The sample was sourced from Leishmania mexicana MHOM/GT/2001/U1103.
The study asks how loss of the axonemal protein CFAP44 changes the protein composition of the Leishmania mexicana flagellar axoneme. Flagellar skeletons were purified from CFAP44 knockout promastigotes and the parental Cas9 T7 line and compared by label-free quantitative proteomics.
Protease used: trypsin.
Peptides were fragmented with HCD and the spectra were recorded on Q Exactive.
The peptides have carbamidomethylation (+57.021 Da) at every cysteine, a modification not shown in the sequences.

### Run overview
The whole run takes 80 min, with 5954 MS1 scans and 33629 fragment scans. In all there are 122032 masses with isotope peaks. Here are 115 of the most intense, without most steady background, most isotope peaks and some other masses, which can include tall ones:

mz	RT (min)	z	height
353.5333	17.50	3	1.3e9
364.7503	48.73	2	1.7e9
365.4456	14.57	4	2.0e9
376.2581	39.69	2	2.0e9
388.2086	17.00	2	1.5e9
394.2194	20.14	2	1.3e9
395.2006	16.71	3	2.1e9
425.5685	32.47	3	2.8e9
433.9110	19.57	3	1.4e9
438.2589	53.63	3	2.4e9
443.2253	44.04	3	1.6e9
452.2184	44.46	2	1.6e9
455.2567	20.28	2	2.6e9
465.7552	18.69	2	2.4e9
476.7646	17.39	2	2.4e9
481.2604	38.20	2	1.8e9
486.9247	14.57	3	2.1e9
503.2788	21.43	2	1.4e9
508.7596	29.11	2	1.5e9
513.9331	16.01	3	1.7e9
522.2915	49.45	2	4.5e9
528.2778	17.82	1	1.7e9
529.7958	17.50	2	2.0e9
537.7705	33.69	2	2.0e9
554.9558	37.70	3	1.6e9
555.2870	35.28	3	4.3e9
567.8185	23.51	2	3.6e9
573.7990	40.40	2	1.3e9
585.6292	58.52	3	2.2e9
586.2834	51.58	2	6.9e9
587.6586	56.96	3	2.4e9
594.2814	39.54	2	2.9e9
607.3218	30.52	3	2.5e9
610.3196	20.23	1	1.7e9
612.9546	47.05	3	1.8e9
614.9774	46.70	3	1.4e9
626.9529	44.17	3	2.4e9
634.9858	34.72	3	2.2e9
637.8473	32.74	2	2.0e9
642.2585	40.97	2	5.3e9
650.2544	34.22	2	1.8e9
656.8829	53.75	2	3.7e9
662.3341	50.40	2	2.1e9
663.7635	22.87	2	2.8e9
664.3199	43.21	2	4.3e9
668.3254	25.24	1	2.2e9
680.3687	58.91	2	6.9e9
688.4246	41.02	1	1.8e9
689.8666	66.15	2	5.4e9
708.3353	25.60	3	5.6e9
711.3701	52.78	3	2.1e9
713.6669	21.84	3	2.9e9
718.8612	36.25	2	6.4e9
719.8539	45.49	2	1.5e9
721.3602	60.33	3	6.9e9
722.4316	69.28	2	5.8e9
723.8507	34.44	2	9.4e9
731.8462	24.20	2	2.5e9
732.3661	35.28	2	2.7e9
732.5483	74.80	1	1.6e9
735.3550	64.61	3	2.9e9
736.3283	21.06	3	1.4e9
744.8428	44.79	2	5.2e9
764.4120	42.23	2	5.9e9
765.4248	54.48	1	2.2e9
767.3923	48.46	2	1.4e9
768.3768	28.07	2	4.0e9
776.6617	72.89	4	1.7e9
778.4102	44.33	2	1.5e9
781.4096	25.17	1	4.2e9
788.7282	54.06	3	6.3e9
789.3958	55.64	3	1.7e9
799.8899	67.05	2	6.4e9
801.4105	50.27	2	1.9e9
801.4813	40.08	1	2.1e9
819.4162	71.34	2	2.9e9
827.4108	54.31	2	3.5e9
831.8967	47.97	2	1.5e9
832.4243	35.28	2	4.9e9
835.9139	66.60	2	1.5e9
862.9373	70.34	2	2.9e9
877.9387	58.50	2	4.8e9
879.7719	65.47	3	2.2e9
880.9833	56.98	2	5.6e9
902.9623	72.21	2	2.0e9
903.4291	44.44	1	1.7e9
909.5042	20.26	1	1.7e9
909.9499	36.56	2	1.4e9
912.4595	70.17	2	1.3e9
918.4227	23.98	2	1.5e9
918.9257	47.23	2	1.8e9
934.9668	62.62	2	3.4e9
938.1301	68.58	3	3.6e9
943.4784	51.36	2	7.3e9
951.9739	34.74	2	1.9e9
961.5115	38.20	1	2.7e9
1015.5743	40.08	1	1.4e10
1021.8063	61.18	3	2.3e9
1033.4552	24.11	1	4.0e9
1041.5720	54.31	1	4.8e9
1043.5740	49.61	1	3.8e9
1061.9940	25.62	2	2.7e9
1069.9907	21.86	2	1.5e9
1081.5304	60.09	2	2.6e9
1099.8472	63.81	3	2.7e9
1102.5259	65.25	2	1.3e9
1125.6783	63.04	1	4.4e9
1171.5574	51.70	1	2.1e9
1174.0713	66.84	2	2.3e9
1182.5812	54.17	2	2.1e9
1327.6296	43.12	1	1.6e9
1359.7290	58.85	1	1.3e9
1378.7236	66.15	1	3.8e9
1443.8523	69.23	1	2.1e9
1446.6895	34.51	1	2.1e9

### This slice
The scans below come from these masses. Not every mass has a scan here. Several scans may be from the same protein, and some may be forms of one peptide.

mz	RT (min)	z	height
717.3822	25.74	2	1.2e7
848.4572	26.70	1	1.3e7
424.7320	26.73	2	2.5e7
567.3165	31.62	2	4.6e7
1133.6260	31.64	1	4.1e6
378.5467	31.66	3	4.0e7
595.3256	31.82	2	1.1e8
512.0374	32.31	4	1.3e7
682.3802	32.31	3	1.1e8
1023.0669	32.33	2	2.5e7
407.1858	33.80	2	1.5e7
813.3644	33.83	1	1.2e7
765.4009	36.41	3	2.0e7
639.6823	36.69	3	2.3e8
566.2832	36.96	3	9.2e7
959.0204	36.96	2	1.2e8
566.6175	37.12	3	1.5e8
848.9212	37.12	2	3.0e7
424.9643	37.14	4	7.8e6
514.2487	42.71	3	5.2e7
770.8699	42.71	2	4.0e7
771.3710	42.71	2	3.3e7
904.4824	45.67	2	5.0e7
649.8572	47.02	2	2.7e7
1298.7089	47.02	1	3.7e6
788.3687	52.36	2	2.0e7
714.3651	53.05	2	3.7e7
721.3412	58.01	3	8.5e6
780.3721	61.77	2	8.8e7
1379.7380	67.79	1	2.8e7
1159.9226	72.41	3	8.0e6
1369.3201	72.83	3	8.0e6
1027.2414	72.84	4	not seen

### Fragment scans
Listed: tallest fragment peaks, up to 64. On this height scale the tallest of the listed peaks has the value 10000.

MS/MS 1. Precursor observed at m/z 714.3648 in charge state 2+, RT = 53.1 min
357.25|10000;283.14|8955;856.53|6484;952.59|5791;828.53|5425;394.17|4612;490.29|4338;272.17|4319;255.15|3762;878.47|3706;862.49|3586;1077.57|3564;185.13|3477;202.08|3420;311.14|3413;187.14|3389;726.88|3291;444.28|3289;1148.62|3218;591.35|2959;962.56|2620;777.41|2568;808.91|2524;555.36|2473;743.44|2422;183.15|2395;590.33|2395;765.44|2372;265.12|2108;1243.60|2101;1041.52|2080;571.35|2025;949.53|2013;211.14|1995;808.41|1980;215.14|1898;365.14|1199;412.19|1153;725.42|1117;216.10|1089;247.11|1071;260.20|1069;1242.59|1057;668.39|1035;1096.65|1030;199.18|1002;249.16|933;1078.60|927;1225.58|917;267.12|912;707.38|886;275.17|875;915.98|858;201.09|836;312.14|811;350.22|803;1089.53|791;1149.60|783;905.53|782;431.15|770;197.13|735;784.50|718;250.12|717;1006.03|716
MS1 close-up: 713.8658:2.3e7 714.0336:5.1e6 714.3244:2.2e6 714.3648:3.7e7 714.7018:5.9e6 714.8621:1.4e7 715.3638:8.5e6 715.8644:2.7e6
Annotation:
| m/z | ion |
|---|---|
| 260.20 | y2+ +LK |
| 357.25 | y3+ +P |
| 444.28 | y4+ +S |
| 591.35 | y5+ +F |
| 777.41 | y7+ +AD |
| 878.47 | y8+ +T |
| 1041.52 | y9+ +Y |
| 1242.59 | y11+ +SN |
| 185.13 | b2+ +AI |
| 1225.58 | y11-NH3+ |
| 365.14 | int(SNY) |
First choice: AISNYTADFSPLK selected as M+1 (0.99)

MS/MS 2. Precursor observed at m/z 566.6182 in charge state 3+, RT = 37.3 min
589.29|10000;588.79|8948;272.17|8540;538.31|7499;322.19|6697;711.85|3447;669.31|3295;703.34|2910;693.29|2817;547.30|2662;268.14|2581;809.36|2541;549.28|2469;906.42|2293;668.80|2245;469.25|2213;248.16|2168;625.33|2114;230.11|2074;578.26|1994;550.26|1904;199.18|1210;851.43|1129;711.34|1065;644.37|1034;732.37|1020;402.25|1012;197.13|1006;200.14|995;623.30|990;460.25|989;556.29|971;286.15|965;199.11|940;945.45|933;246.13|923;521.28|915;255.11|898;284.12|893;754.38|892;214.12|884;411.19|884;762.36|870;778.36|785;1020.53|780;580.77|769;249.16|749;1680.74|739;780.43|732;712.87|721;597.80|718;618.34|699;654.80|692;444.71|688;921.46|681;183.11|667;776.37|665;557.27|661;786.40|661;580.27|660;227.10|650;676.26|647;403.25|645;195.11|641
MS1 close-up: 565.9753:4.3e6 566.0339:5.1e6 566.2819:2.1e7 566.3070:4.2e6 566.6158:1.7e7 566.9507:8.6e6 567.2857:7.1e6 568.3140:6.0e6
Annotation:
| m/z | ion |
|---|---|
| 248.16 | y2+ +TK |
| 521.28 | y4+ +CL |
| 286.15 | b2+ +RE |
| 578.26 | b4+ +YE |
| 693.29 | b5+ +D |
| 588.79 | b9++ |
| 668.80 | b10++ +C |
| 762.36 | y12-NH3++ |
| 268.14 | b2-H2O+ |
| 676.26 | b5-NH3+ |
| 945.45 | b7-NH3+ |
| 580.27 | b9-NH3++ |
| 550.26 | a4+ |
| 580.77 | b9-NH3++ M+1 |
| 589.29 | b9++ M+1 |
| 669.31 | b10++ M+1 |
First choice: REYEDRLVDCLTK selected as M+1 (0.99)

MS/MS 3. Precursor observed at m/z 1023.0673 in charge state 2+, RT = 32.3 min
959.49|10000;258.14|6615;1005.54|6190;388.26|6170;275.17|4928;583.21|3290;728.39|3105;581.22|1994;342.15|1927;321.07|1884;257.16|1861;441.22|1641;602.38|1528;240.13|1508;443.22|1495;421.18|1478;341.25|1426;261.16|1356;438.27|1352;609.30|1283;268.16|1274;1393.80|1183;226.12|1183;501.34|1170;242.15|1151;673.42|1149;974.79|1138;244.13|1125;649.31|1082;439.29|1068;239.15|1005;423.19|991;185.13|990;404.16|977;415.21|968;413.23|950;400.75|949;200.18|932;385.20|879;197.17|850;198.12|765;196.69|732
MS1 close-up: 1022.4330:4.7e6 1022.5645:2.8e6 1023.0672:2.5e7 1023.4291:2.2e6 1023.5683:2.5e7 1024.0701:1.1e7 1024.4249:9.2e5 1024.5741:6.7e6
Annotation:
| m/z | ion |
|---|---|
| 275.17 | y2+ +QK |
| 388.26 | y3+ +L |
| 501.34 | y4+ +L |
| 602.38 | y5+ +T |
| 673.42 | y6+ +A |
| 341.25 | b3+ +KVL |
| 728.39 | b7+ |
| 257.16 | y2-H2O+ |
| 258.14 | y2-NH3+ |
| 438.27 | b4-NH3+ |
| 200.18 | a2+ |
First choice: KVLNTGDKVDNSTATLLQK (0.90)

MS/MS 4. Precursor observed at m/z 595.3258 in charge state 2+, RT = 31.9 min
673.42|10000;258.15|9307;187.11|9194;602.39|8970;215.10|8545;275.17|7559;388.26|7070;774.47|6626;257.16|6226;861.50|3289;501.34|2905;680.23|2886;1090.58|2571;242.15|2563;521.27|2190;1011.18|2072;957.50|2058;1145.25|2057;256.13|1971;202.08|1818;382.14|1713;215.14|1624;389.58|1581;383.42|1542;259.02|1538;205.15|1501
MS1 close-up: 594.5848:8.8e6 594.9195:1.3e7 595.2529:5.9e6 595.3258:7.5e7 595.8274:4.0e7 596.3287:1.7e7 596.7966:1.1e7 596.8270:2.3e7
Compared with scan 3, this peptide measures about 855.48 Da lighter. Recurring here: that scan's y2+, y3+, y4+, y5+ and y6+.
Annotation:
| m/z | ion |
|---|---|
| 275.17 | y2+ +QK |
| 388.26 | y3+ +L |
| 501.34 | y4+ +L |
| 602.39 | y5+ +T |
| 673.42 | y6+ +A |
| 774.47 | y7+ +T |
| 861.50 | y8+ +S |
| 215.10 | b2+ +VD |
| 257.16 | y2-H2O+ |
| 258.15 | y2-NH3+ |
| 187.11 | a2+ |
| 202.08 | int(NS) |
| 215.14 | int(TL) |
| 242.15 | int(LQ) |
First choice: VDNSTATLLQK (0.99)

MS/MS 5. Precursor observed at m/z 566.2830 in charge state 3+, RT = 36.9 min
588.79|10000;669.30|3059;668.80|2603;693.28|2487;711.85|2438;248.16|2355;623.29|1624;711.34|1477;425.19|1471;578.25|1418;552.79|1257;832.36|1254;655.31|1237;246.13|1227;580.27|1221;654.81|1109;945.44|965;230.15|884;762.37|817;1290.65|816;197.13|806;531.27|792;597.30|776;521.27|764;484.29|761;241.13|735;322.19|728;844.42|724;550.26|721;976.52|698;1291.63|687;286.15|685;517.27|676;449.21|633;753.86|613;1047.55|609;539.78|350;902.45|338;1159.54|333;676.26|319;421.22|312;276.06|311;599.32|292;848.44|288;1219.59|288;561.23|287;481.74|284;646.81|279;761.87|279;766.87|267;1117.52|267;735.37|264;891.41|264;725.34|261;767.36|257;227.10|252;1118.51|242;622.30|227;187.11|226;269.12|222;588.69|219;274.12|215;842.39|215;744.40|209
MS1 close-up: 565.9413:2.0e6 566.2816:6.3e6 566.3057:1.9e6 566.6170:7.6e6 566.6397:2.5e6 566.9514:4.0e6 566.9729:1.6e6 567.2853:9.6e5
Annotation:
| m/z | ion |
|---|---|
| 248.16 | y2+ +TK |
| 521.27 | y4+ +CL |
| 735.37 | y6+ +VD |
| 848.44 | y7+ +L |
| 286.15 | b2+ +RE |
| 449.21 | b3+ +Y |
| 578.25 | b4+ +E |
| 693.28 | b5+ +D |
| 425.19 | b6++ +R |
| 481.74 | b7++ +L |
| 531.27 | b8++ +V |
| 588.79 | b9++ +D |
| 668.80 | b10++ +C |
| 725.34 | b11++ +L |
| 230.15 | y2-H2O+ |
| 761.87 | y12-H2O++ |
| 762.37 | y12-NH3++ |
| 269.12 | b2-NH3+ |
| 561.23 | b4-NH3+ |
| 676.26 | b5-NH3+ |
| 832.36 | b6-NH3+ |
| 945.44 | b7-NH3+ |
| 1159.54 | b9-NH3+ |
| 580.27 | b9-NH3++ |
| 766.87 | b12-H2O++ |
| 767.36 | b12-NH3++ |
| 421.22 | a3+ |
| 550.26 | a4+ |
| 246.13 | int(CL-CO) |
| 274.12 | int(CL) |
| 276.06 | int(DC) |
| 484.29 | int(DRLV) |
| 669.30 | b10++ M+1 |
First choice: REYEDRLVDCLTK (0.99)

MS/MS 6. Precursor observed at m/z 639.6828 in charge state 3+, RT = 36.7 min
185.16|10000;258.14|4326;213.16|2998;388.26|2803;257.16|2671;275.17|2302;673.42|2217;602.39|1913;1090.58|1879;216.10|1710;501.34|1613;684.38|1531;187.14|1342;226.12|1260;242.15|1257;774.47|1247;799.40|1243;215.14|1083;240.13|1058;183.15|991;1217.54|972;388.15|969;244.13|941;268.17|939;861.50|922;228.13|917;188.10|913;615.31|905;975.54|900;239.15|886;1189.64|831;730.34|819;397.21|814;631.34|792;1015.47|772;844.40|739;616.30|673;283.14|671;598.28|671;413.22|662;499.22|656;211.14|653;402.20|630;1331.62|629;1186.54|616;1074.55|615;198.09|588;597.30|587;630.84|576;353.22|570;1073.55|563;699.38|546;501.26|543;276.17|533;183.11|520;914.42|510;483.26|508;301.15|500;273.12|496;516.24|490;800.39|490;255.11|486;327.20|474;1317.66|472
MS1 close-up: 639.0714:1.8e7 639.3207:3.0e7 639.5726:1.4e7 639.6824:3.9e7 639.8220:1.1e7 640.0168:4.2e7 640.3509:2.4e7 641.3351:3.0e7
Relative to scan 3, the neutral mass is about 128.09 Da lighter. Shared peaks include that scan's y2+, y3+, y4+, y5+ and y6+. Shifted by that mass: that scan's b3+ to 213.16 (b2+ here).
Annotation:
| m/z | ion |
|---|---|
| 275.17 | y2+ +QK |
| 388.26 | y3+ +L |
| 501.34 | y4+ +L |
| 602.39 | y5+ +T |
| 673.42 | y6+ +A |
| 774.47 | y7+ +T |
| 861.50 | y8+ +S |
| 975.54 | y9+ +N |
| 1090.58 | y10+ +D |
| 1189.64 | y11+ +V |
| 213.16 | b2+ +VL |
| 327.20 | b3+ +N |
| 257.16 | y2-H2O+ |
| 258.14 | y2-NH3+ |
| 1073.55 | y10-NH3+ |
| 185.16 | a2+ |
| 187.14 | int(TL-CO) |
| 188.10 | int(NT-CO) |
| 198.09 | int(NT-H2O) |
| 215.14 | int(TL) |
| 216.10 | int(NT) |
| 228.13 | int(LN) |
| 242.15 | int(LQ) |
| 244.13 | int(DK) |
| 255.11 | int(NTG-H2O) |
| 273.12 | int(NTG) |
| 301.15 | int(GDK) |
| 388.15 | int(NTGD) |
| 402.20 | int(TGDK) |
| 1074.55 | y10-NH3+ M+1 |
First choice: VLNTGDKVDNSTATLLQK (0.99)

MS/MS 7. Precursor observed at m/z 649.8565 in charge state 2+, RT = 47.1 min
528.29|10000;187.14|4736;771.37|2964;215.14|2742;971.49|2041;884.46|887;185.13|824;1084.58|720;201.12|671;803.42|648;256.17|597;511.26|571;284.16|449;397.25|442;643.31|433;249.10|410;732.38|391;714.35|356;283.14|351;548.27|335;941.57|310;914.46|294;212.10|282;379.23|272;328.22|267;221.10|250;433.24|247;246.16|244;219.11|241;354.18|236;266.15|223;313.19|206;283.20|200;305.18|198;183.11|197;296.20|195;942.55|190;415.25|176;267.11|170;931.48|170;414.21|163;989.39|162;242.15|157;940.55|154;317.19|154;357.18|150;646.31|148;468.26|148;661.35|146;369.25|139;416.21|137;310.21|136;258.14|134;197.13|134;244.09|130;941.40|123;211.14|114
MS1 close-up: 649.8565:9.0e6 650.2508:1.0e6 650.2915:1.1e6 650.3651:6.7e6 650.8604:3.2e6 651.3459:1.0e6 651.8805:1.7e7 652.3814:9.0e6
Annotation:
| m/z | ion |
|---|---|
| 246.16 | y2+ +AR |
| 317.19 | y3+ +A |
| 528.29 | y5+ +PN |
| 643.31 | y6+ +D |
| 714.35 | y7+ +A |
| 771.37 | y8+ +G |
| 884.46 | y9+ +L |
| 971.49 | y10+ +S |
| 1084.58 | y11+ +L |
| 215.14 | b2+ +TL |
| 328.22 | b3+ +L |
| 415.25 | b4+ +S |
| 414.21 | y4-NH3+ |
| 511.26 | y5-NH3+ |
| 197.13 | b2-H2O+ |
| 310.21 | b3-H2O+ |
| 397.25 | b4-H2O+ |
| 187.14 | a2+ |
| 183.11 | int(LS-H2O) |
| 201.12 | int(LS) |
| 212.10 | int(PN) |
| 242.15 | int(LGA) |
| 244.09 | int(GAD) |
| 258.14 | int(SLG) |
| 283.14 | int(PNA) |
| 354.18 | int(PNAA) |
| 357.18 | int(LGAD) |
First choice: TLLSLGADPNAAR (0.99)

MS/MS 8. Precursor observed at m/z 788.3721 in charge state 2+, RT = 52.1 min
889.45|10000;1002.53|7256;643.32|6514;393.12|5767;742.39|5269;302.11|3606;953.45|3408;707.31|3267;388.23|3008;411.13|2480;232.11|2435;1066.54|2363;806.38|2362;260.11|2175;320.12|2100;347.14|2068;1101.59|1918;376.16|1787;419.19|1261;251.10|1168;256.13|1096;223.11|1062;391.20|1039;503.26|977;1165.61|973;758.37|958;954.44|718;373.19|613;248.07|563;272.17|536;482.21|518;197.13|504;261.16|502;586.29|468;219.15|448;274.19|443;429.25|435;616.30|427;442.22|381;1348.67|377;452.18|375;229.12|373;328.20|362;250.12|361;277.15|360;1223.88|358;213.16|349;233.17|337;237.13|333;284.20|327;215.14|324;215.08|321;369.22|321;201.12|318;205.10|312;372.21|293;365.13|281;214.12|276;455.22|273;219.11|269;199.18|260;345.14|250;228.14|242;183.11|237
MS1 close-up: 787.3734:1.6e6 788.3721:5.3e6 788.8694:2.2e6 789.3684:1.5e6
Annotation:
| m/z | ion |
|---|---|
| 274.19 | y2+ +VR |
| 388.23 | y3+ +N |
| 503.26 | y4+ +D |
| 707.31 | y6+ +GM(+15.99) |
| 806.38 | y7+ +V |
| 953.45 | y8+ +F |
| 1066.54 | y9+ +L |
| 1165.61 | y10+ +V |
| 251.10 | b2+ +YS |
| 411.13 | b3+ +C |
| 643.32 | y6-CH4SO+ |
| 742.39 | y7-CH4SO+ |
| 889.45 | y8-CH4SO+ |
| 1002.53 | y9-CH4SO+ |
| 1348.67 | y12-CH4SO+ |
| 393.12 | b3-H2O+ |
| 223.11 | a2+ |
| 347.14 | int(SCV) |
| 373.19 | int(CVL) |
First choice: YSCVLFVGM(+15.99)DNVR (0.99)

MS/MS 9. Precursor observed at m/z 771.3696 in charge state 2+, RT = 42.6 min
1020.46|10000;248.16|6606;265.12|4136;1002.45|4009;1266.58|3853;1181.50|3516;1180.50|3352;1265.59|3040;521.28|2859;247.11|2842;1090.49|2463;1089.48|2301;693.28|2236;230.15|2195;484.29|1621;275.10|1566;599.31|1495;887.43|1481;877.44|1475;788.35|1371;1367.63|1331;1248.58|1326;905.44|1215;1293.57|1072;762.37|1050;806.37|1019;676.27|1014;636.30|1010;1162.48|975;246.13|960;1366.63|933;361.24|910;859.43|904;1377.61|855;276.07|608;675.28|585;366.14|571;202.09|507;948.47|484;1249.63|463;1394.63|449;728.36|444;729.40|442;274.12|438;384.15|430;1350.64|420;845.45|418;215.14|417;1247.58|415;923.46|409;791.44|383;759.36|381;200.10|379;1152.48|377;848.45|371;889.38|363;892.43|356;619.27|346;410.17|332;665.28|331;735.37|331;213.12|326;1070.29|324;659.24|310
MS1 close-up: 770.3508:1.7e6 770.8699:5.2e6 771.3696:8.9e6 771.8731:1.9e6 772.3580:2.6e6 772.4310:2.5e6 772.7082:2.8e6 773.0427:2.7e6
Annotation:
| m/z | ion |
|---|---|
| 248.16 | y2+ +TK |
| 361.24 | y3+ +L |
| 521.28 | y4+ +C |
| 636.30 | y5+ +D |
| 735.37 | y6+ +V |
| 848.45 | y7+ +L |
| 693.28 | b5+ |
| 806.37 | b6+ +L |
| 905.44 | b7+ +V |
| 1020.46 | b8+ +D |
| 1180.50 | b9+ +C |
| 1293.57 | b10+ +L |
| 1394.63 | b11+ +T |
| 230.15 | y2-H2O+ |
| 619.27 | y5-NH3+ |
| 275.10 | b2-H2O+ |
| 675.28 | b5-H2O+ |
| 676.27 | b5-NH3+ |
| 788.35 | b6-H2O+ |
| 887.43 | b7-H2O+ |
| 1002.45 | b8-H2O+ |
| 1162.48 | b9-H2O+ |
| 1377.61 | b11-NH3+ |
| 265.12 | a2+ |
| 877.44 | a7+ |
| 1366.63 | a11+ |
| 762.37 | p-NH3++ |
| 215.14 | int(LT) |
| 246.13 | int(CL-CO) |
| 274.12 | int(CL) |
| 276.07 | int(DC) |
| 484.29 | int(DRLV) |
| 1181.50 | b9+ M+1 |
| 1367.63 | a11+ M+1 |
First choice: EYEDRLVDCLTK selected as M+1 (0.98)

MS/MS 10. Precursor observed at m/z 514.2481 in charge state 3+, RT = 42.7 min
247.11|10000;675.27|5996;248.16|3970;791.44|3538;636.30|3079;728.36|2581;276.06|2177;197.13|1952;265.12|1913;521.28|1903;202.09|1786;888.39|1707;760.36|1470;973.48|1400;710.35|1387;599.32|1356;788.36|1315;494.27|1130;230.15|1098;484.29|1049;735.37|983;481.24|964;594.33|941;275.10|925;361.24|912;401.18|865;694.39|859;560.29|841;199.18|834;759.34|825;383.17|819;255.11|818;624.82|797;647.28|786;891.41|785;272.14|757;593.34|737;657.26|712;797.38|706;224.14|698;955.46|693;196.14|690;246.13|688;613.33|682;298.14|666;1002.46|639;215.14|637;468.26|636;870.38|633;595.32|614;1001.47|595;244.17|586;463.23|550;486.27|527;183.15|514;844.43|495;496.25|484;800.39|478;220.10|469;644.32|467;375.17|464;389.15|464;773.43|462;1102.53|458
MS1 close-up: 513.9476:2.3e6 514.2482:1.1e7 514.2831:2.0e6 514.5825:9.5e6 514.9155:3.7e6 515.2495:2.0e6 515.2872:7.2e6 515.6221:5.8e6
Relative to scan 5, the neutral mass is about 156.10 Da lighter. The peaks in common include scan 5's y2+, y4+ and y6+.
Annotation:
| m/z | ion |
|---|---|
| 248.16 | y2+ +TK |
| 361.24 | y3+ +L |
| 521.28 | y4+ +C |
| 636.30 | y5+ +D |
| 735.37 | y6+ +V |
| 560.29 | y9++ +DRL |
| 624.82 | y10++ +E |
| 230.15 | y2-H2O+ |
| 494.27 | y8-NH3++ |
| 275.10 | b2-H2O+ |
| 675.27 | b5-H2O+ |
| 788.36 | b6-H2O+ |
| 265.12 | a2+ |
| 375.17 | int(CLT) |
| 383.17 | int(EDR-H2O) |
| 389.15 | int(DCL) |
| 401.18 | int(EDR) |
| 484.29 | int(DRLV) |
First choice: EYEDRLVDCLTK (0.99)

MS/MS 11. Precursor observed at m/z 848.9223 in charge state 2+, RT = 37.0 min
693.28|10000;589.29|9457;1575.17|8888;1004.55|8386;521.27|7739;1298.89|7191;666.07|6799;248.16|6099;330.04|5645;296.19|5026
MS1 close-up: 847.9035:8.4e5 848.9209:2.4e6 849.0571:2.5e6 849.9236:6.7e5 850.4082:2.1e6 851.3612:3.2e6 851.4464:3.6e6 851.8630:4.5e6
The same neutral mass as scan 5, at another charge and at about the same time. Shared peaks include that scan's b5+, y2+ and y4+.
Annotation:
| m/z | ion |
|---|---|
| 248.16 | y2+ +TK |
| 521.27 | y4+ +CL |
| 1004.55 | y8+ |
| 693.28 | b5+ |
First choice: REYEDRLVDCLTK (0.90)

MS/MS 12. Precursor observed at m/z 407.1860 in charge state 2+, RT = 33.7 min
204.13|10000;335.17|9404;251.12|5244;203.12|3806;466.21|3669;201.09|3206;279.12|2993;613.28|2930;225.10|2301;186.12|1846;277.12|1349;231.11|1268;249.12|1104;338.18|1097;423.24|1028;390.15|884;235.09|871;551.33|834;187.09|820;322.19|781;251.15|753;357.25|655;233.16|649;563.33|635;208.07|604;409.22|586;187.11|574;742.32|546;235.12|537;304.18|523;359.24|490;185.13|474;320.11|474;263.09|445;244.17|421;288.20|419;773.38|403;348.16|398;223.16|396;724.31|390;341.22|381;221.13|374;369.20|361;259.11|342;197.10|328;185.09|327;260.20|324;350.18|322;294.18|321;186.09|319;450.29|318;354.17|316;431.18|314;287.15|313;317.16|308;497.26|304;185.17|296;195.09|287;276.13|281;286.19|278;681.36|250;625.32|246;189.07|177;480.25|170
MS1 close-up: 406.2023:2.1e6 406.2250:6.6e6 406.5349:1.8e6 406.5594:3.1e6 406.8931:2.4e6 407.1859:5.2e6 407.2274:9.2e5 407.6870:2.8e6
Annotation:
| m/z | ion |
|---|---|
| 204.13 | y2+ +GK |
| 335.17 | y3+ +M |
| 466.21 | y4+ +M |
| 613.28 | y5+ +F |
| 742.32 | y6+ +E |
| 201.09 | b2+ +AE |
| 348.16 | b3+ +F |
| 186.12 | y2-H2O+ |
| 187.11 | y2-NH3+ |
| 317.16 | y3-H2O+ |
| 225.10 | y4-NH3++ |
| 724.31 | y6-H2O+ |
| 189.07 | int(MG) |
| 235.09 | int(MM-CO) |
| 249.12 | int(EF-CO) |
| 251.12 | int(FM-CO) |
| 259.11 | int(EF-H2O) |
| 263.09 | int(MM) |
| 277.12 | int(EF) |
| 279.12 | int(FM) |
| 320.11 | int(MMG) |
First choice: AEFMMGK (0.99)
Likely co-fragmented peptide: SHLAAWTFRK, 3+, precursor 406.23. Ions: b3+ 338.18, b4+ 409.22, b5+ 480.25, y4+ 551.33

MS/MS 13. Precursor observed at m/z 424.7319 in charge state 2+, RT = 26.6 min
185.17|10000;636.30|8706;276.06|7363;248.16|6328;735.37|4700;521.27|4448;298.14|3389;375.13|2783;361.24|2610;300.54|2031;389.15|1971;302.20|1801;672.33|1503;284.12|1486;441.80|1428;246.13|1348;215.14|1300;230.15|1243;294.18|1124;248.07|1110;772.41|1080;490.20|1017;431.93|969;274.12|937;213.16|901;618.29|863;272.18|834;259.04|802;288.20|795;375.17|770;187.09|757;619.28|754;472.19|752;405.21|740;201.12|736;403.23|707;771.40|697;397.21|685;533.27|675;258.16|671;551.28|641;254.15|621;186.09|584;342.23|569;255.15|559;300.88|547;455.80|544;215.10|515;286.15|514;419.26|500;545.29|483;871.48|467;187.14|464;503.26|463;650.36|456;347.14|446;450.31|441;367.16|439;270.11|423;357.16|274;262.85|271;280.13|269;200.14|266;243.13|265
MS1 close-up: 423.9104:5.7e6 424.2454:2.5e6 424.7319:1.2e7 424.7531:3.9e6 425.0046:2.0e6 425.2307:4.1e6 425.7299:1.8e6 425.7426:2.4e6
Relative to scan 10, this peptide measures about 692.27 Da lighter. The peaks in common include scan 10's y2+, y3+, y4+, y5+ and y6+.
Annotation:
| m/z | ion |
|---|---|
| 248.16 | y2+ +TK |
| 361.24 | y3+ +L |
| 521.27 | y4+ +C |
| 636.30 | y5+ +D |
| 735.37 | y6+ +V |
| 213.16 | b2+ +LV |
| 230.15 | y2-H2O+ |
| 503.26 | y4-H2O+ |
| 618.29 | y5-H2O+ |
| 619.28 | y5-NH3+ |
| 185.17 | a2+ |
| 187.14 | int(LT-CO) |
| 215.10 | int(VD) |
| 215.14 | int(LT) |
| 246.13 | int(CL-CO) |
| 248.07 | int(DC-CO) |
| 274.12 | int(CL) |
| 276.06 | int(DC) |
| 357.16 | int(CLT-H2O) |
| 375.13 | int(VDC) |
| 375.17 | int(CLT) |
| 389.15 | int(DCL) |
| 490.20 | int(DCLT) |
First choice: LVDCLTK (0.99)

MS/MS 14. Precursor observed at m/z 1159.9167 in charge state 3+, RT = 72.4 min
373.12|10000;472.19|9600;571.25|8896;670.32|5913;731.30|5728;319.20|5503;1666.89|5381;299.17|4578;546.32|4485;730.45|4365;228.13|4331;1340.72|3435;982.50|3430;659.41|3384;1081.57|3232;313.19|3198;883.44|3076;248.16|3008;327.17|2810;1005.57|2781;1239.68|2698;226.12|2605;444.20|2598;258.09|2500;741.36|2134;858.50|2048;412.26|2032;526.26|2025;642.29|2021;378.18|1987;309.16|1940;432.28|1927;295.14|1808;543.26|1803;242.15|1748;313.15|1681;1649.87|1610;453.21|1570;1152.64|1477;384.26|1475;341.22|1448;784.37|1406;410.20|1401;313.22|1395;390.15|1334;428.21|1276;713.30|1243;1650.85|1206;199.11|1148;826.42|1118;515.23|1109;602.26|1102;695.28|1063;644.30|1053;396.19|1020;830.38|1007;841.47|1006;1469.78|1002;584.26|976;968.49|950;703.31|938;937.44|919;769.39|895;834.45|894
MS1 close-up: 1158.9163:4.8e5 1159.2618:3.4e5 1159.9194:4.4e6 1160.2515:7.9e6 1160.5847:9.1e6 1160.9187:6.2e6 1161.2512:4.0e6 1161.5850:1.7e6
Annotation:
| m/z | ion |
|---|---|
| 248.16 | y2+ +TK |
| 319.20 | y3+ +A |
| 432.28 | y4+ +I |
| 546.32 | y5+ +N |
| 659.41 | y6+ +L |
| 730.45 | y7+ +A |
| 858.50 | y8+ +Q |
| 1005.57 | y9+ +F |
| 1152.64 | y10+ +F |
| 1239.68 | y11+ +S |
| 1340.72 | y12+ +T |
| 1666.89 | y15+ +PTQ |
| 228.13 | b3+ +VGA |
| 341.22 | b4+ +I |
| 412.26 | b5+ +A |
| 784.37 | b8+ +PCD |
| 883.44 | b9+ +V |
| 982.50 | b10+ +V |
| 1081.57 | b11+ +V |
| 841.47 | y8-NH3+ |
| 1649.87 | y15-NH3+ |
| 313.22 | a4+ |
| 384.26 | a5+ |
| 226.12 | int(PAG) |
| 242.15 | int(GAI) |
| 299.17 | int(ALN) |
| 309.16 | int(PTQ-H2O) |
| 313.15 | int(PAGS) |
| 313.19 | int(QAL) |
| 327.17 | int(PTQ) |
| 373.12 | int(PCD) |
| 428.21 | int(PTQT) |
| 472.19 | int(PCDV) |
| 571.25 | int(PCDVV) |
| 670.32 | int(PCDVVV) |
First choice: VGAIAPCDVVVPAGSTGMEPTQTSFFQALNIATK (0.99)

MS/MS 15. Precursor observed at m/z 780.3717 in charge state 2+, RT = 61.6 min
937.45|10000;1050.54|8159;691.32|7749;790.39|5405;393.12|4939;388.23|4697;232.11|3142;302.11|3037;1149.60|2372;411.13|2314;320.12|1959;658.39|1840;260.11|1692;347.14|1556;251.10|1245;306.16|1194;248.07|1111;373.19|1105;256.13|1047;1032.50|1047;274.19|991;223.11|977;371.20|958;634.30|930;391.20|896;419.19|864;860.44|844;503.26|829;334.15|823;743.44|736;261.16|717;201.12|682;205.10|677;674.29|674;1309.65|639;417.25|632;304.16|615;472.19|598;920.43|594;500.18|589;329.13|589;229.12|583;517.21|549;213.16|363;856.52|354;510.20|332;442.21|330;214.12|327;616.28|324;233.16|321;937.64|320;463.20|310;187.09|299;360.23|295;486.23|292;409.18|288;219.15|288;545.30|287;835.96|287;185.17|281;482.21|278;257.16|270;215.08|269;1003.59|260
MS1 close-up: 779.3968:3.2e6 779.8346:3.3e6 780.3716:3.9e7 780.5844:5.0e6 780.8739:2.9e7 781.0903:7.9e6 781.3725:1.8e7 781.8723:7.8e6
Relative to scan 8, this peptide measures about 16.00 Da lighter. The peaks in common include scan 8's b2+, b3+, y2+, y3+ and y4+. Shifted by that mass: scan 8's y6+ to 691.32, y7+ to 790.39, y8+ to 937.45, y9+ to 1050.54, y10+ to 1149.60.
Annotation:
| m/z | ion |
|---|---|
| 274.19 | y2+ +VR |
| 388.23 | y3+ +N |
| 503.26 | y4+ +D |
| 634.30 | y5+ +M |
| 691.32 | y6+ +G |
| 790.39 | y7+ +V |
| 937.45 | y8+ +F |
| 1050.54 | y9+ +L |
| 1149.60 | y10+ +V |
| 251.10 | b2+ +YS |
| 411.13 | b3+ +C |
| 510.20 | b4+ +V |
| 257.16 | y2-NH3+ |
| 371.20 | y3-NH3+ |
| 486.23 | y4-NH3+ |
| 674.29 | y6-NH3+ |
| 920.43 | y8-NH3+ |
| 393.12 | b3-H2O+ |
| 223.11 | a2+ |
| 482.21 | a4+ |
| 185.17 | int(VL-CO) |
| 213.16 | int(VL) |
| 214.12 | int(NV) |
| 232.11 | int(CV-CO) |
| 233.16 | int(LF-CO) |
| 248.07 | int(SC) |
| 260.11 | int(CV) |
| 261.16 | int(LF) |
| 304.16 | int(FVG) |
| 329.13 | int(SCV-H2O) |
| 347.14 | int(SCV) |
| 360.23 | int(VLF) |
| 373.19 | int(CVL) |
| 417.25 | int(LFVG) |
First choice: YSCVLFVGMDNVR (0.99)

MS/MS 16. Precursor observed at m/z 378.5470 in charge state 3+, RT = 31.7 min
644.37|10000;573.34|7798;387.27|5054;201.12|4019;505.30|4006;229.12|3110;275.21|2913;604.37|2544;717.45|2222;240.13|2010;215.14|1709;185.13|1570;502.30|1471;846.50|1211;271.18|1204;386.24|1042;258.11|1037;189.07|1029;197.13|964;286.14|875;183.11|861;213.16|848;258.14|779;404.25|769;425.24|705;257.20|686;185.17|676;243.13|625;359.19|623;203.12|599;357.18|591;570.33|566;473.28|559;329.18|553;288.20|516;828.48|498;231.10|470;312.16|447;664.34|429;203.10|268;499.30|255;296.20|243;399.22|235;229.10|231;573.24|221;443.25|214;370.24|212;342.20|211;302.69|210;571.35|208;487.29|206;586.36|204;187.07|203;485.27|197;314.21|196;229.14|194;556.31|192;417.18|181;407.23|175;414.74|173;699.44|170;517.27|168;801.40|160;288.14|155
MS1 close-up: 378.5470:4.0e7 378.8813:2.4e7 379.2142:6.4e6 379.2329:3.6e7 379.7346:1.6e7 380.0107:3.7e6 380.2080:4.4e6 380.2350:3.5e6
Annotation:
| m/z | ion |
|---|---|
| 275.21 | y2+ +KK |
| 404.25 | y3+ +E |
| 505.30 | y4+ +T |
| 604.37 | y5+ +V |
| 302.69 | y5++ |
| 717.45 | y6+ +I |
| 846.50 | y7+ +E |
| 473.28 | y8++ +V |
| 189.07 | b2+ +GM |
| 288.14 | b3+ +V |
| 417.18 | b4+ +E |
| 257.20 | y2-H2O+ |
| 386.24 | y3-H2O+ |
| 487.29 | y4-H2O+ |
| 699.44 | y6-H2O+ |
| 828.48 | y7-H2O+ |
| 414.74 | y7-H2O++ |
| 296.20 | int(IVT-H2O) |
| 314.21 | int(IVT) |
| 342.20 | int(VEI) |
| 359.19 | int(TEK) |
| 443.25 | int(EIVT) |
First choice: GMVEIVTEKK (0.99)
Likely co-fragmented peptide: IAADVLR, 2+, precursor 379.23. Ions: b2+ 185.13, y2+ 288.20, y3+ 387.27, y4+ 502.30, y5+ 573.34, y6+ 644.37

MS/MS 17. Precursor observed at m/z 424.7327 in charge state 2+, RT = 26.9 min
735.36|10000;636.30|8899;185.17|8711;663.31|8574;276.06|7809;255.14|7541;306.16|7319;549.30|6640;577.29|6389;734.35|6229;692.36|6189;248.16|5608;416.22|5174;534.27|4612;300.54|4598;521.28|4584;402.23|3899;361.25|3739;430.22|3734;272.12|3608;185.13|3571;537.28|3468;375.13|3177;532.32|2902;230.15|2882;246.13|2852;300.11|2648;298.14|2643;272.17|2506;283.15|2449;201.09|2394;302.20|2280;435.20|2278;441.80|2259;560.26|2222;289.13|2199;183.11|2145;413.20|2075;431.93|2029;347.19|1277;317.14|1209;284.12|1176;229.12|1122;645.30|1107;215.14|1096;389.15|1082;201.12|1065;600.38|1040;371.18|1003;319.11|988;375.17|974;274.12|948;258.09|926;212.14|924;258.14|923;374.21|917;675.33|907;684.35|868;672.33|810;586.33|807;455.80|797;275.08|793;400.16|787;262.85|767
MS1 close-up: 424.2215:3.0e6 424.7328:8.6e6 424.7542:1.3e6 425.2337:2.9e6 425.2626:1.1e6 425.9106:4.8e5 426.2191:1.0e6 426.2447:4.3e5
Same precursor as scan 13 and at about the same time. The peaks in common include that scan's y2+, y3+, y4+, y5+ and y6+.
Annotation:
| m/z | ion |
|---|---|
| 248.16 | y2+ +TK |
| 361.25 | y3+ +L |
| 521.28 | y4+ +C |
| 636.30 | y5+ +D |
| 735.36 | y6+ +V |
| 230.15 | y2-H2O+ |
| 684.35 | b6-H2O+ |
| 185.17 | a2+ |
| 416.22 | p-NH3++ |
| 375.13 | int(VDC) |
| 389.15 | int(DCL) |
First choice: LVDCLTK (0.99)

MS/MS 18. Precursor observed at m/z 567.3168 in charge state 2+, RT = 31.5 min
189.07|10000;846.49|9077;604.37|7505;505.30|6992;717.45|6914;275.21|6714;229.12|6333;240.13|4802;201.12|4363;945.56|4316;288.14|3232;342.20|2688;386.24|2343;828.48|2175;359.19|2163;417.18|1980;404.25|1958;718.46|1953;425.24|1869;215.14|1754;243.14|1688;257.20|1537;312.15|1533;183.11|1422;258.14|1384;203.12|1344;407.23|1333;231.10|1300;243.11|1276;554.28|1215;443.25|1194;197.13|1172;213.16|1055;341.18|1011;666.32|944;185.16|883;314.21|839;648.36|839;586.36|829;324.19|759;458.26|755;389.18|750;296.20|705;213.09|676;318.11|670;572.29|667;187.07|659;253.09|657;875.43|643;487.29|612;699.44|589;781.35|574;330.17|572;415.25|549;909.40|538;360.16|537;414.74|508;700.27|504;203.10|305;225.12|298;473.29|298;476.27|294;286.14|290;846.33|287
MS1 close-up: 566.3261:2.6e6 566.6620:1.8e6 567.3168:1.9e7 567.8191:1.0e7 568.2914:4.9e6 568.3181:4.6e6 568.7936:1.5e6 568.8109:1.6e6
The same neutral mass as scan 16, in a different charge state and at about the same time. Shared peaks include that scan's b4+, y2+, y3+, y4+, y5+, y6+, y7+ and y8++.
Annotation:
| m/z | ion |
|---|---|
| 275.21 | y2+ +KK |
| 404.25 | y3+ +E |
| 505.30 | y4+ +T |
| 604.37 | y5+ +V |
| 717.45 | y6+ +I |
| 846.49 | y7+ +E |
| 945.56 | y8+ +V |
| 473.29 | y8++ |
| 189.07 | b2+ +GM |
| 288.14 | b3+ +V |
| 417.18 | b4+ +E |
| 257.20 | y2-H2O+ |
| 386.24 | y3-H2O+ |
| 487.29 | y4-H2O+ |
| 586.36 | y5-H2O+ |
| 699.44 | y6-H2O+ |
| 828.48 | y7-H2O+ |
| 414.74 | y7-H2O++ |
| 389.18 | a4+ |
| 183.11 | int(VT-H2O) |
| 185.16 | int(IV-CO) |
| 201.12 | int(VT) |
| 203.10 | int(TE-CO) |
| 213.09 | int(TE-H2O) |
| 213.16 | int(IV) |
| 229.12 | int(VE) |
| 231.10 | int(TE) |
| 240.13 | int(EK-H2O) |
| 258.14 | int(EK) |
| 296.20 | int(IVT-H2O) |
| 312.15 | int(VTE-H2O) |
| 314.21 | int(IVT) |
| 324.19 | int(VEI-H2O) |
| 330.17 | int(VTE) |
| 341.18 | int(TEK-H2O) |
| 342.20 | int(VEI) |
| 359.19 | int(TEK) |
| 360.16 | int(MVE) |
| 458.26 | int(VTEK) |
First choice: GMVEIVTEKK (0.99)

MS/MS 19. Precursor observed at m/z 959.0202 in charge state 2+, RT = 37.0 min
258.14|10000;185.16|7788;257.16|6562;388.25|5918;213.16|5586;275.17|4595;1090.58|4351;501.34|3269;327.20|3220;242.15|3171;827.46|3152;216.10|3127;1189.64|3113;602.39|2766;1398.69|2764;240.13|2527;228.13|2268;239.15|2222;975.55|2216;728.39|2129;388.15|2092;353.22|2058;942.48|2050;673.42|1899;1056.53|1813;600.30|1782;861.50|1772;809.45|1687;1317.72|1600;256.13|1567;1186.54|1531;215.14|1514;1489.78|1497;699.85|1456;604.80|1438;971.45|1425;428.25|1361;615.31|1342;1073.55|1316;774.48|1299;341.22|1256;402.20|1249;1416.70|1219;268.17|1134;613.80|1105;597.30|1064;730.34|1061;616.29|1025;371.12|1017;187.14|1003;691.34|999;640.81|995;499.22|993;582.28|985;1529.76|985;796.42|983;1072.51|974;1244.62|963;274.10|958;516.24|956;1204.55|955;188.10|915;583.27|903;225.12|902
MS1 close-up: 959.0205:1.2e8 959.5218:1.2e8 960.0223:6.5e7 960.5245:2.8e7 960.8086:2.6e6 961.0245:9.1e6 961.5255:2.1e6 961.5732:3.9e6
The same neutral mass as scan 6, at another charge and at about the same time. Shared peaks include that scan's y4+, y5+, y6+, y7+, y8+, y9+, y10+ and y11+.
Annotation:
| m/z | ion |
|---|---|
| 275.17 | y2+ +QK |
| 388.25 | y3+ +L |
| 501.34 | y4+ +L |
| 602.39 | y5+ +T |
| 673.42 | y6+ +A |
| 774.48 | y7+ +T |
| 861.50 | y8+ +S |
| 975.55 | y9+ +N |
| 1090.58 | y10+ +D |
| 1189.64 | y11+ +V |
| 1317.72 | y12+ +K |
| 1489.78 | y14+ +GD |
| 213.16 | b2+ +VL |
| 327.20 | b3+ +N |
| 428.25 | b4+ +T |
| 600.30 | b6+ +GD |
| 728.39 | b7+ +K |
| 827.46 | b8+ +V |
| 942.48 | b9+ +D |
| 1056.53 | b10+ +N |
| 1244.62 | b12+ +ST |
| 1416.70 | b14+ +AT |
| 1529.76 | b15+ +L |
| 257.16 | y2-H2O+ |
| 258.14 | y2-NH3+ |
| 1073.55 | y10-NH3+ |
| 582.28 | b6-H2O+ |
| 583.27 | b6-NH3+ |
| 809.45 | b8-H2O+ |
| 613.80 | b12-H2O++ |
| 1398.69 | b14-H2O+ |
| 699.85 | b14-H2O++ |
| 185.16 | a2+ |
| 187.14 | int(TL-CO) |
| 188.10 | int(NT-CO) |
| 215.14 | int(TL) |
| 216.10 | int(NT) |
| 228.13 | int(LN) |
| 242.15 | int(LQ) |
| 274.10 | int(TGD) |
| 388.15 | int(NTGD) |
| 402.20 | int(TGDK) |
First choice: VLNTGDKVDNSTATLLQK (0.99)

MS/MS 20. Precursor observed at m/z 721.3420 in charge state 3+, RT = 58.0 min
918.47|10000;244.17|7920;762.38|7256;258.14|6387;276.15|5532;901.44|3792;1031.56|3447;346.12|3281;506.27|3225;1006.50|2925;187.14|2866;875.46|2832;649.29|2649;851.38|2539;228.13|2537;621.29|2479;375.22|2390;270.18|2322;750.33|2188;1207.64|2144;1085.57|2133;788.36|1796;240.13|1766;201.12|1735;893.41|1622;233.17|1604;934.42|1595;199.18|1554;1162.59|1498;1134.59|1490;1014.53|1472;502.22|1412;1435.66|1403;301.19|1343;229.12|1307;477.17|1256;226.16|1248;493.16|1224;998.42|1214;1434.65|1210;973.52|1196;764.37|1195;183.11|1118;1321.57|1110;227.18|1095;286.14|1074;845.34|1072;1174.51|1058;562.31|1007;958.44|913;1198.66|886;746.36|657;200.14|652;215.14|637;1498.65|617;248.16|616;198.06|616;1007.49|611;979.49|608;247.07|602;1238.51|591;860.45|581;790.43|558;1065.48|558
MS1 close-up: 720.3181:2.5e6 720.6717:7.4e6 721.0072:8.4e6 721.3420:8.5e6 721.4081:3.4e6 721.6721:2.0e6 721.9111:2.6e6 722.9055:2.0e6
Annotation:
| m/z | ion |
|---|---|
| 276.15 | y2+ +EK |
| 375.22 | y3+ +V |
| 506.27 | y4+ +M |
| 621.29 | y5+ +D |
| 750.33 | y6+ +E |
| 851.38 | y7+ +T |
| 998.42 | y8+ +M(+15.99) |
| 270.18 | b3+ +GVL |
| 918.47 | b8+ |
| 1031.56 | b9+ +L |
| 1162.59 | b10+ +M |
| 893.41 | b15++ |
| 258.14 | y2-H2O+ |
| 901.44 | b8-NH3+ |
| 1014.53 | b9-NH3+ |
| 934.42 | b16-NH3++ |
| 1134.59 | a10+ |
| 201.12 | int(DL-CO) |
| 229.12 | int(DL) |
| 247.07 | int(DM) |
| 346.12 | int(TED) |
| 477.17 | int(TEDM) |
| 493.16 | int(M(+15.99)TED) |
| 502.22 | int(TRED) |
First choice: GVLFTREDLMM(+15.99)TEDMVEK selected as M+2 (0.99)

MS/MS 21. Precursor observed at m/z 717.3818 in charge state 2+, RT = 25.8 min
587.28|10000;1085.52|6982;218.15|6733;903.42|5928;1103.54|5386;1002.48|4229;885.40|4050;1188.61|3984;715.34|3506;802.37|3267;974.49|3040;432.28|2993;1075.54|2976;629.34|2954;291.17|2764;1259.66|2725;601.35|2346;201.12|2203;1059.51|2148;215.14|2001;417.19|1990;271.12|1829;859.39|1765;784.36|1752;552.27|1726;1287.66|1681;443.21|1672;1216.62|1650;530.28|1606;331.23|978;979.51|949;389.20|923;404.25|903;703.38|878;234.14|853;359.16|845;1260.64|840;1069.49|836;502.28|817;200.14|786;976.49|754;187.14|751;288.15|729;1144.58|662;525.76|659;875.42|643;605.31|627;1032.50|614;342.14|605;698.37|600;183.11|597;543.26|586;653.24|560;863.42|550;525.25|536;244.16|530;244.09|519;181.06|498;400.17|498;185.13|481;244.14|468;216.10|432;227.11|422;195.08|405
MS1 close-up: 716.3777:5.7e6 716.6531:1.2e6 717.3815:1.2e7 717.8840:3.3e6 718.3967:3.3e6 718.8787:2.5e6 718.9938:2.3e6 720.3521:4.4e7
Annotation:
| m/z | ion |
|---|---|
| 218.15 | y2+ +AK |
| 331.23 | y3+ +L |
| 432.28 | y4+ +T |
| 244.14 | b2+ +SR |
| 359.16 | b3+ +D |
| 587.28 | b5+ +ID |
| 715.34 | b6+ +Q |
| 802.37 | b7+ +S |
| 903.42 | b8+ +T |
| 1002.48 | b9+ +V |
| 1103.54 | b10+ +T |
| 552.27 | b10++ |
| 1216.62 | b11+ +L |
| 1287.66 | b12+ +A |
| 200.14 | y2-H2O+ |
| 201.12 | y2-NH3+ |
| 227.11 | b2-NH3+ |
| 342.14 | b3-NH3+ |
| 784.36 | b7-H2O+ |
| 885.40 | b8-H2O+ |
| 443.21 | b8-H2O++ |
| 1085.52 | b10-H2O+ |
| 543.26 | b10-H2O++ |
| 875.42 | a8+ |
| 974.49 | a9+ |
| 1075.54 | a10+ |
| 1259.66 | a12+ |
| 185.13 | int(LA) |
| 187.14 | int(TL-CO) |
| 215.14 | int(TL) |
| 216.10 | int(QS) |
| 244.09 | int(DQ) |
First choice: SRDIDQSTVTLAK (0.99)

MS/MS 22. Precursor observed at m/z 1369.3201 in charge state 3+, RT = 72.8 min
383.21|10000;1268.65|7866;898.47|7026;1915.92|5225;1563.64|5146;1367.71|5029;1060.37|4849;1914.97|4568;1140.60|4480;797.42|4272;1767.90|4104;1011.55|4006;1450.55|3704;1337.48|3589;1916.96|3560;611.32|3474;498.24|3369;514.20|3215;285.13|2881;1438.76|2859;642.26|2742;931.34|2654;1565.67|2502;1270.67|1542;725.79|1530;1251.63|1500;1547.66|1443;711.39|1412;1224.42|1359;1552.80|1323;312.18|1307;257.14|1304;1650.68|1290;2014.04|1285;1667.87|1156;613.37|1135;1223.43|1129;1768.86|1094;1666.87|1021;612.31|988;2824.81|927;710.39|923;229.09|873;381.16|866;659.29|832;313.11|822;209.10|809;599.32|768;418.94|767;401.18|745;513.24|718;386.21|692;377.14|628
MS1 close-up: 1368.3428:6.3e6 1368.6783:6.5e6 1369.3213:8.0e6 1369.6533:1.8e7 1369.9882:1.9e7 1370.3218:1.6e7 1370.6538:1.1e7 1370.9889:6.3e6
Annotation:
| m/z | ion |
|---|---|
| 312.18 | y2+ +HR |
| 383.21 | y3+ +A |
| 498.24 | y4+ +D |
| 611.32 | y5+ +L |
| 710.39 | y6+ +V |
| 797.42 | y7+ +S |
| 898.47 | y8+ +T |
| 1011.55 | y9+ +I |
| 1140.60 | y10+ +E |
| 1268.65 | y11+ +Q |
| 1367.71 | y12+ +V |
| 1438.76 | y13+ +A |
| 1552.80 | y14+ +N |
| 1666.87 | y15+ +N |
| 1767.90 | y16+ +T |
| 1914.97 | y17+ +F |
| 2014.04 | y18+ +V |
| 285.13 | b2+ +HF |
| 514.20 | b4+ +ND |
| 642.26 | b5+ +Q |
| 931.34 | b7+ +CE |
| 1060.37 | b8+ +E |
| 1223.43 | b9+ +Y |
| 1337.48 | b10+ +N |
| 1450.55 | b11+ +L |
| 725.79 | b11++ |
| 1563.64 | b12+ +L |
| 1650.68 | b13+ +S |
| 1251.63 | y11-NH3+ |
| 381.16 | b3-H2O+ |
| 257.14 | a2+ |
| 209.10 | int(AH) |
| 229.09 | int(NN) |
| 377.14 | int(FND) |
| 1667.87 | y15+ M+1 |
First choice: HFNDQCEEYNLLSGNTGLVFTNNAVQEITSVLDAHR (0.99)

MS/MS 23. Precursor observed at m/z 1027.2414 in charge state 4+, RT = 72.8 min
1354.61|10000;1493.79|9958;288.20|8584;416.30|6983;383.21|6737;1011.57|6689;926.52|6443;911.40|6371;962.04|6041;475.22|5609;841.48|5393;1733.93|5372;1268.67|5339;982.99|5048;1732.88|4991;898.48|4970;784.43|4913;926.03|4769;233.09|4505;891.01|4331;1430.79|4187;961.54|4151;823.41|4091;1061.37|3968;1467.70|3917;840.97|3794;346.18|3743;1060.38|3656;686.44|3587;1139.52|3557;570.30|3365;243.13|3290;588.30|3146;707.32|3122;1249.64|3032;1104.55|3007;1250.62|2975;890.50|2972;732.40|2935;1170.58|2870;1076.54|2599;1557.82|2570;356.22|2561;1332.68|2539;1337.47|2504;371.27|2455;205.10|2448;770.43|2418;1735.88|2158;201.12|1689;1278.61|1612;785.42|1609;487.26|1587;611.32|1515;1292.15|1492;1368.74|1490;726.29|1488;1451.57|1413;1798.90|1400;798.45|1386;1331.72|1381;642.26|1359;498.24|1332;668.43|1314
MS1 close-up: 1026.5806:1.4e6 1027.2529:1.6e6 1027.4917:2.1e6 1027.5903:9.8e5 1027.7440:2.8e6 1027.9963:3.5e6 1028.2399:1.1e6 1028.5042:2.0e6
The same neutral mass as scan 22, in a different charge state and at about the same time. Recurring here: scan 22's b8+, b10+, y3+, y4+, y5+, y8+, y9+ and y11+.
Annotation:
| m/z | ion |
|---|---|
| 383.21 | y3+ +AHR |
| 498.24 | y4+ +D |
| 611.32 | y5+ +L |
| 898.48 | y8+ +TSV |
| 1011.57 | y9+ +I |
| 1268.67 | y11+ +QE |
| 642.26 | b5+ |
| 1060.38 | b8+ +CEE |
| 1337.47 | b10+ +YN |
First choice: HFNDQCEEYNLLSGNTGLVFTNNAVQEITSVLDAHR (0.90)

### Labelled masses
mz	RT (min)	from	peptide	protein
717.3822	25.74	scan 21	SRDIDQSTVTLAK	Uncharacterized protein (E9B760)
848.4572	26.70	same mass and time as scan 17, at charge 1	LVDCLTK	60S acidic ribosomal protein P0 (E8NHJ8)
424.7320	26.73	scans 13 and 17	LVDCLTK	60S acidic ribosomal protein P0 (E8NHJ8)
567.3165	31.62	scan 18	GMVEIVTEKK	60S acidic ribosomal protein P0 (E8NHJ8)
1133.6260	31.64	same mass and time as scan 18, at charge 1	GMVEIVTEKK	60S acidic ribosomal protein P0 (E8NHJ8)
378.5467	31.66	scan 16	GMVEIVTEKK	60S acidic ribosomal protein P0 (E8NHJ8)
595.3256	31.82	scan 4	VDNSTATLLQK	60S acidic ribosomal protein P0 (E8NHJ8)
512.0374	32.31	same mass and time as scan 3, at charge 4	KVLNTGDKVDNSTATLLQK	60S acidic ribosomal protein P0 (E8NHJ8)
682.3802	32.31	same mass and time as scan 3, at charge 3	KVLNTGDKVDNSTATLLQK	60S acidic ribosomal protein P0 (E8NHJ8)
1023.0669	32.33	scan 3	KVLNTGDKVDNSTATLLQK	60S acidic ribosomal protein P0 (E8NHJ8)
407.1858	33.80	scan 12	AEFMMGK	60S acidic ribosomal protein P0 (E8NHJ8)
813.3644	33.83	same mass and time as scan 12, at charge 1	AEFMMGK	60S acidic ribosomal protein P0 (E8NHJ8)
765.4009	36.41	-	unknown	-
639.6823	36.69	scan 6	VLNTGDKVDNSTATLLQK	60S acidic ribosomal protein P0 (E8NHJ8)
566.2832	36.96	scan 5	REYEDRLVDCLTK	60S acidic ribosomal protein P0 (E8NHJ8)
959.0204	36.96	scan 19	VLNTGDKVDNSTATLLQK	60S acidic ribosomal protein P0 (E8NHJ8)
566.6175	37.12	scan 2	REYEDRLVDCLTK selected as M+1	60S acidic ribosomal protein P0 (E8NHJ8)
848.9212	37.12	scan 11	REYEDRLVDCLTK	60S acidic ribosomal protein P0 (E8NHJ8)
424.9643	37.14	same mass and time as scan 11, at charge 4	REYEDRLVDCLTK	60S acidic ribosomal protein P0 (E8NHJ8)
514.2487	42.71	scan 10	EYEDRLVDCLTK	60S acidic ribosomal protein P0 (E8NHJ8)
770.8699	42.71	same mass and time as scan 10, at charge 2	EYEDRLVDCLTK	60S acidic ribosomal protein P0 (E8NHJ8)
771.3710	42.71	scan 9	EYEDRLVDCLTK selected as M+1	60S acidic ribosomal protein P0 (E8NHJ8)
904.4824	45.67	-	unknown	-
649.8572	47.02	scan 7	TLLSLGADPNAAR	Uncharacterized protein (E9B760)
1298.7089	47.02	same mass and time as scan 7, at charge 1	TLLSLGADPNAAR	Uncharacterized protein (E9B760)
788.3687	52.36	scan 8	YSCVLFVGM(+15.99)DNVR	60S acidic ribosomal protein P0 (E8NHJ8)
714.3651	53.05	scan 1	AISNYTADFSPLK selected as M+1	Uncharacterized protein (E9B760)
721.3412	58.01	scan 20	GVLFTREDLMM(+15.99)TEDMVEK selected as M+2	60S acidic ribosomal protein P0 (E8NHJ8)
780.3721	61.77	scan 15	YSCVLFVGMDNVR	60S acidic ribosomal protein P0 (E8NHJ8)
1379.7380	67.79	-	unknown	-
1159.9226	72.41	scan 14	VGAIAPCDVVVPAGSTGMEPTQTSFFQALNIATK	60S acidic ribosomal protein P0 (E8NHJ8)
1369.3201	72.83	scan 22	HFNDQCEEYNLLSGNTGLVFTNNAVQEITSVLDAHR	60S acidic ribosomal protein P0 (E8NHJ8)
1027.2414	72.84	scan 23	HFNDQCEEYNLLSGNTGLVFTNNAVQEITSVLDAHR	60S acidic ribosomal protein P0 (E8NHJ8)

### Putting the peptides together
- Scans 1, 7 and 21: 3 peptides of Uncharacterized protein (LMXM_34_5340, E9B760). These scans cover residues 5-17, 213-225 and 276-288 of its 346 residues.
- Scans 2, 3, 4, 5, 6, 8, 9, 10, 11, 12, 13, 14, 15, 16, 17, 18, 19, 20, 22 and 23: 12 peptides of 60S acidic ribosomal protein P0 (LMXM_27_1380, E8NHJ8). These scans cover residues 9-34, 49-55, 78-113, 120-153, 157-184 and 203-220 of its 322 residues.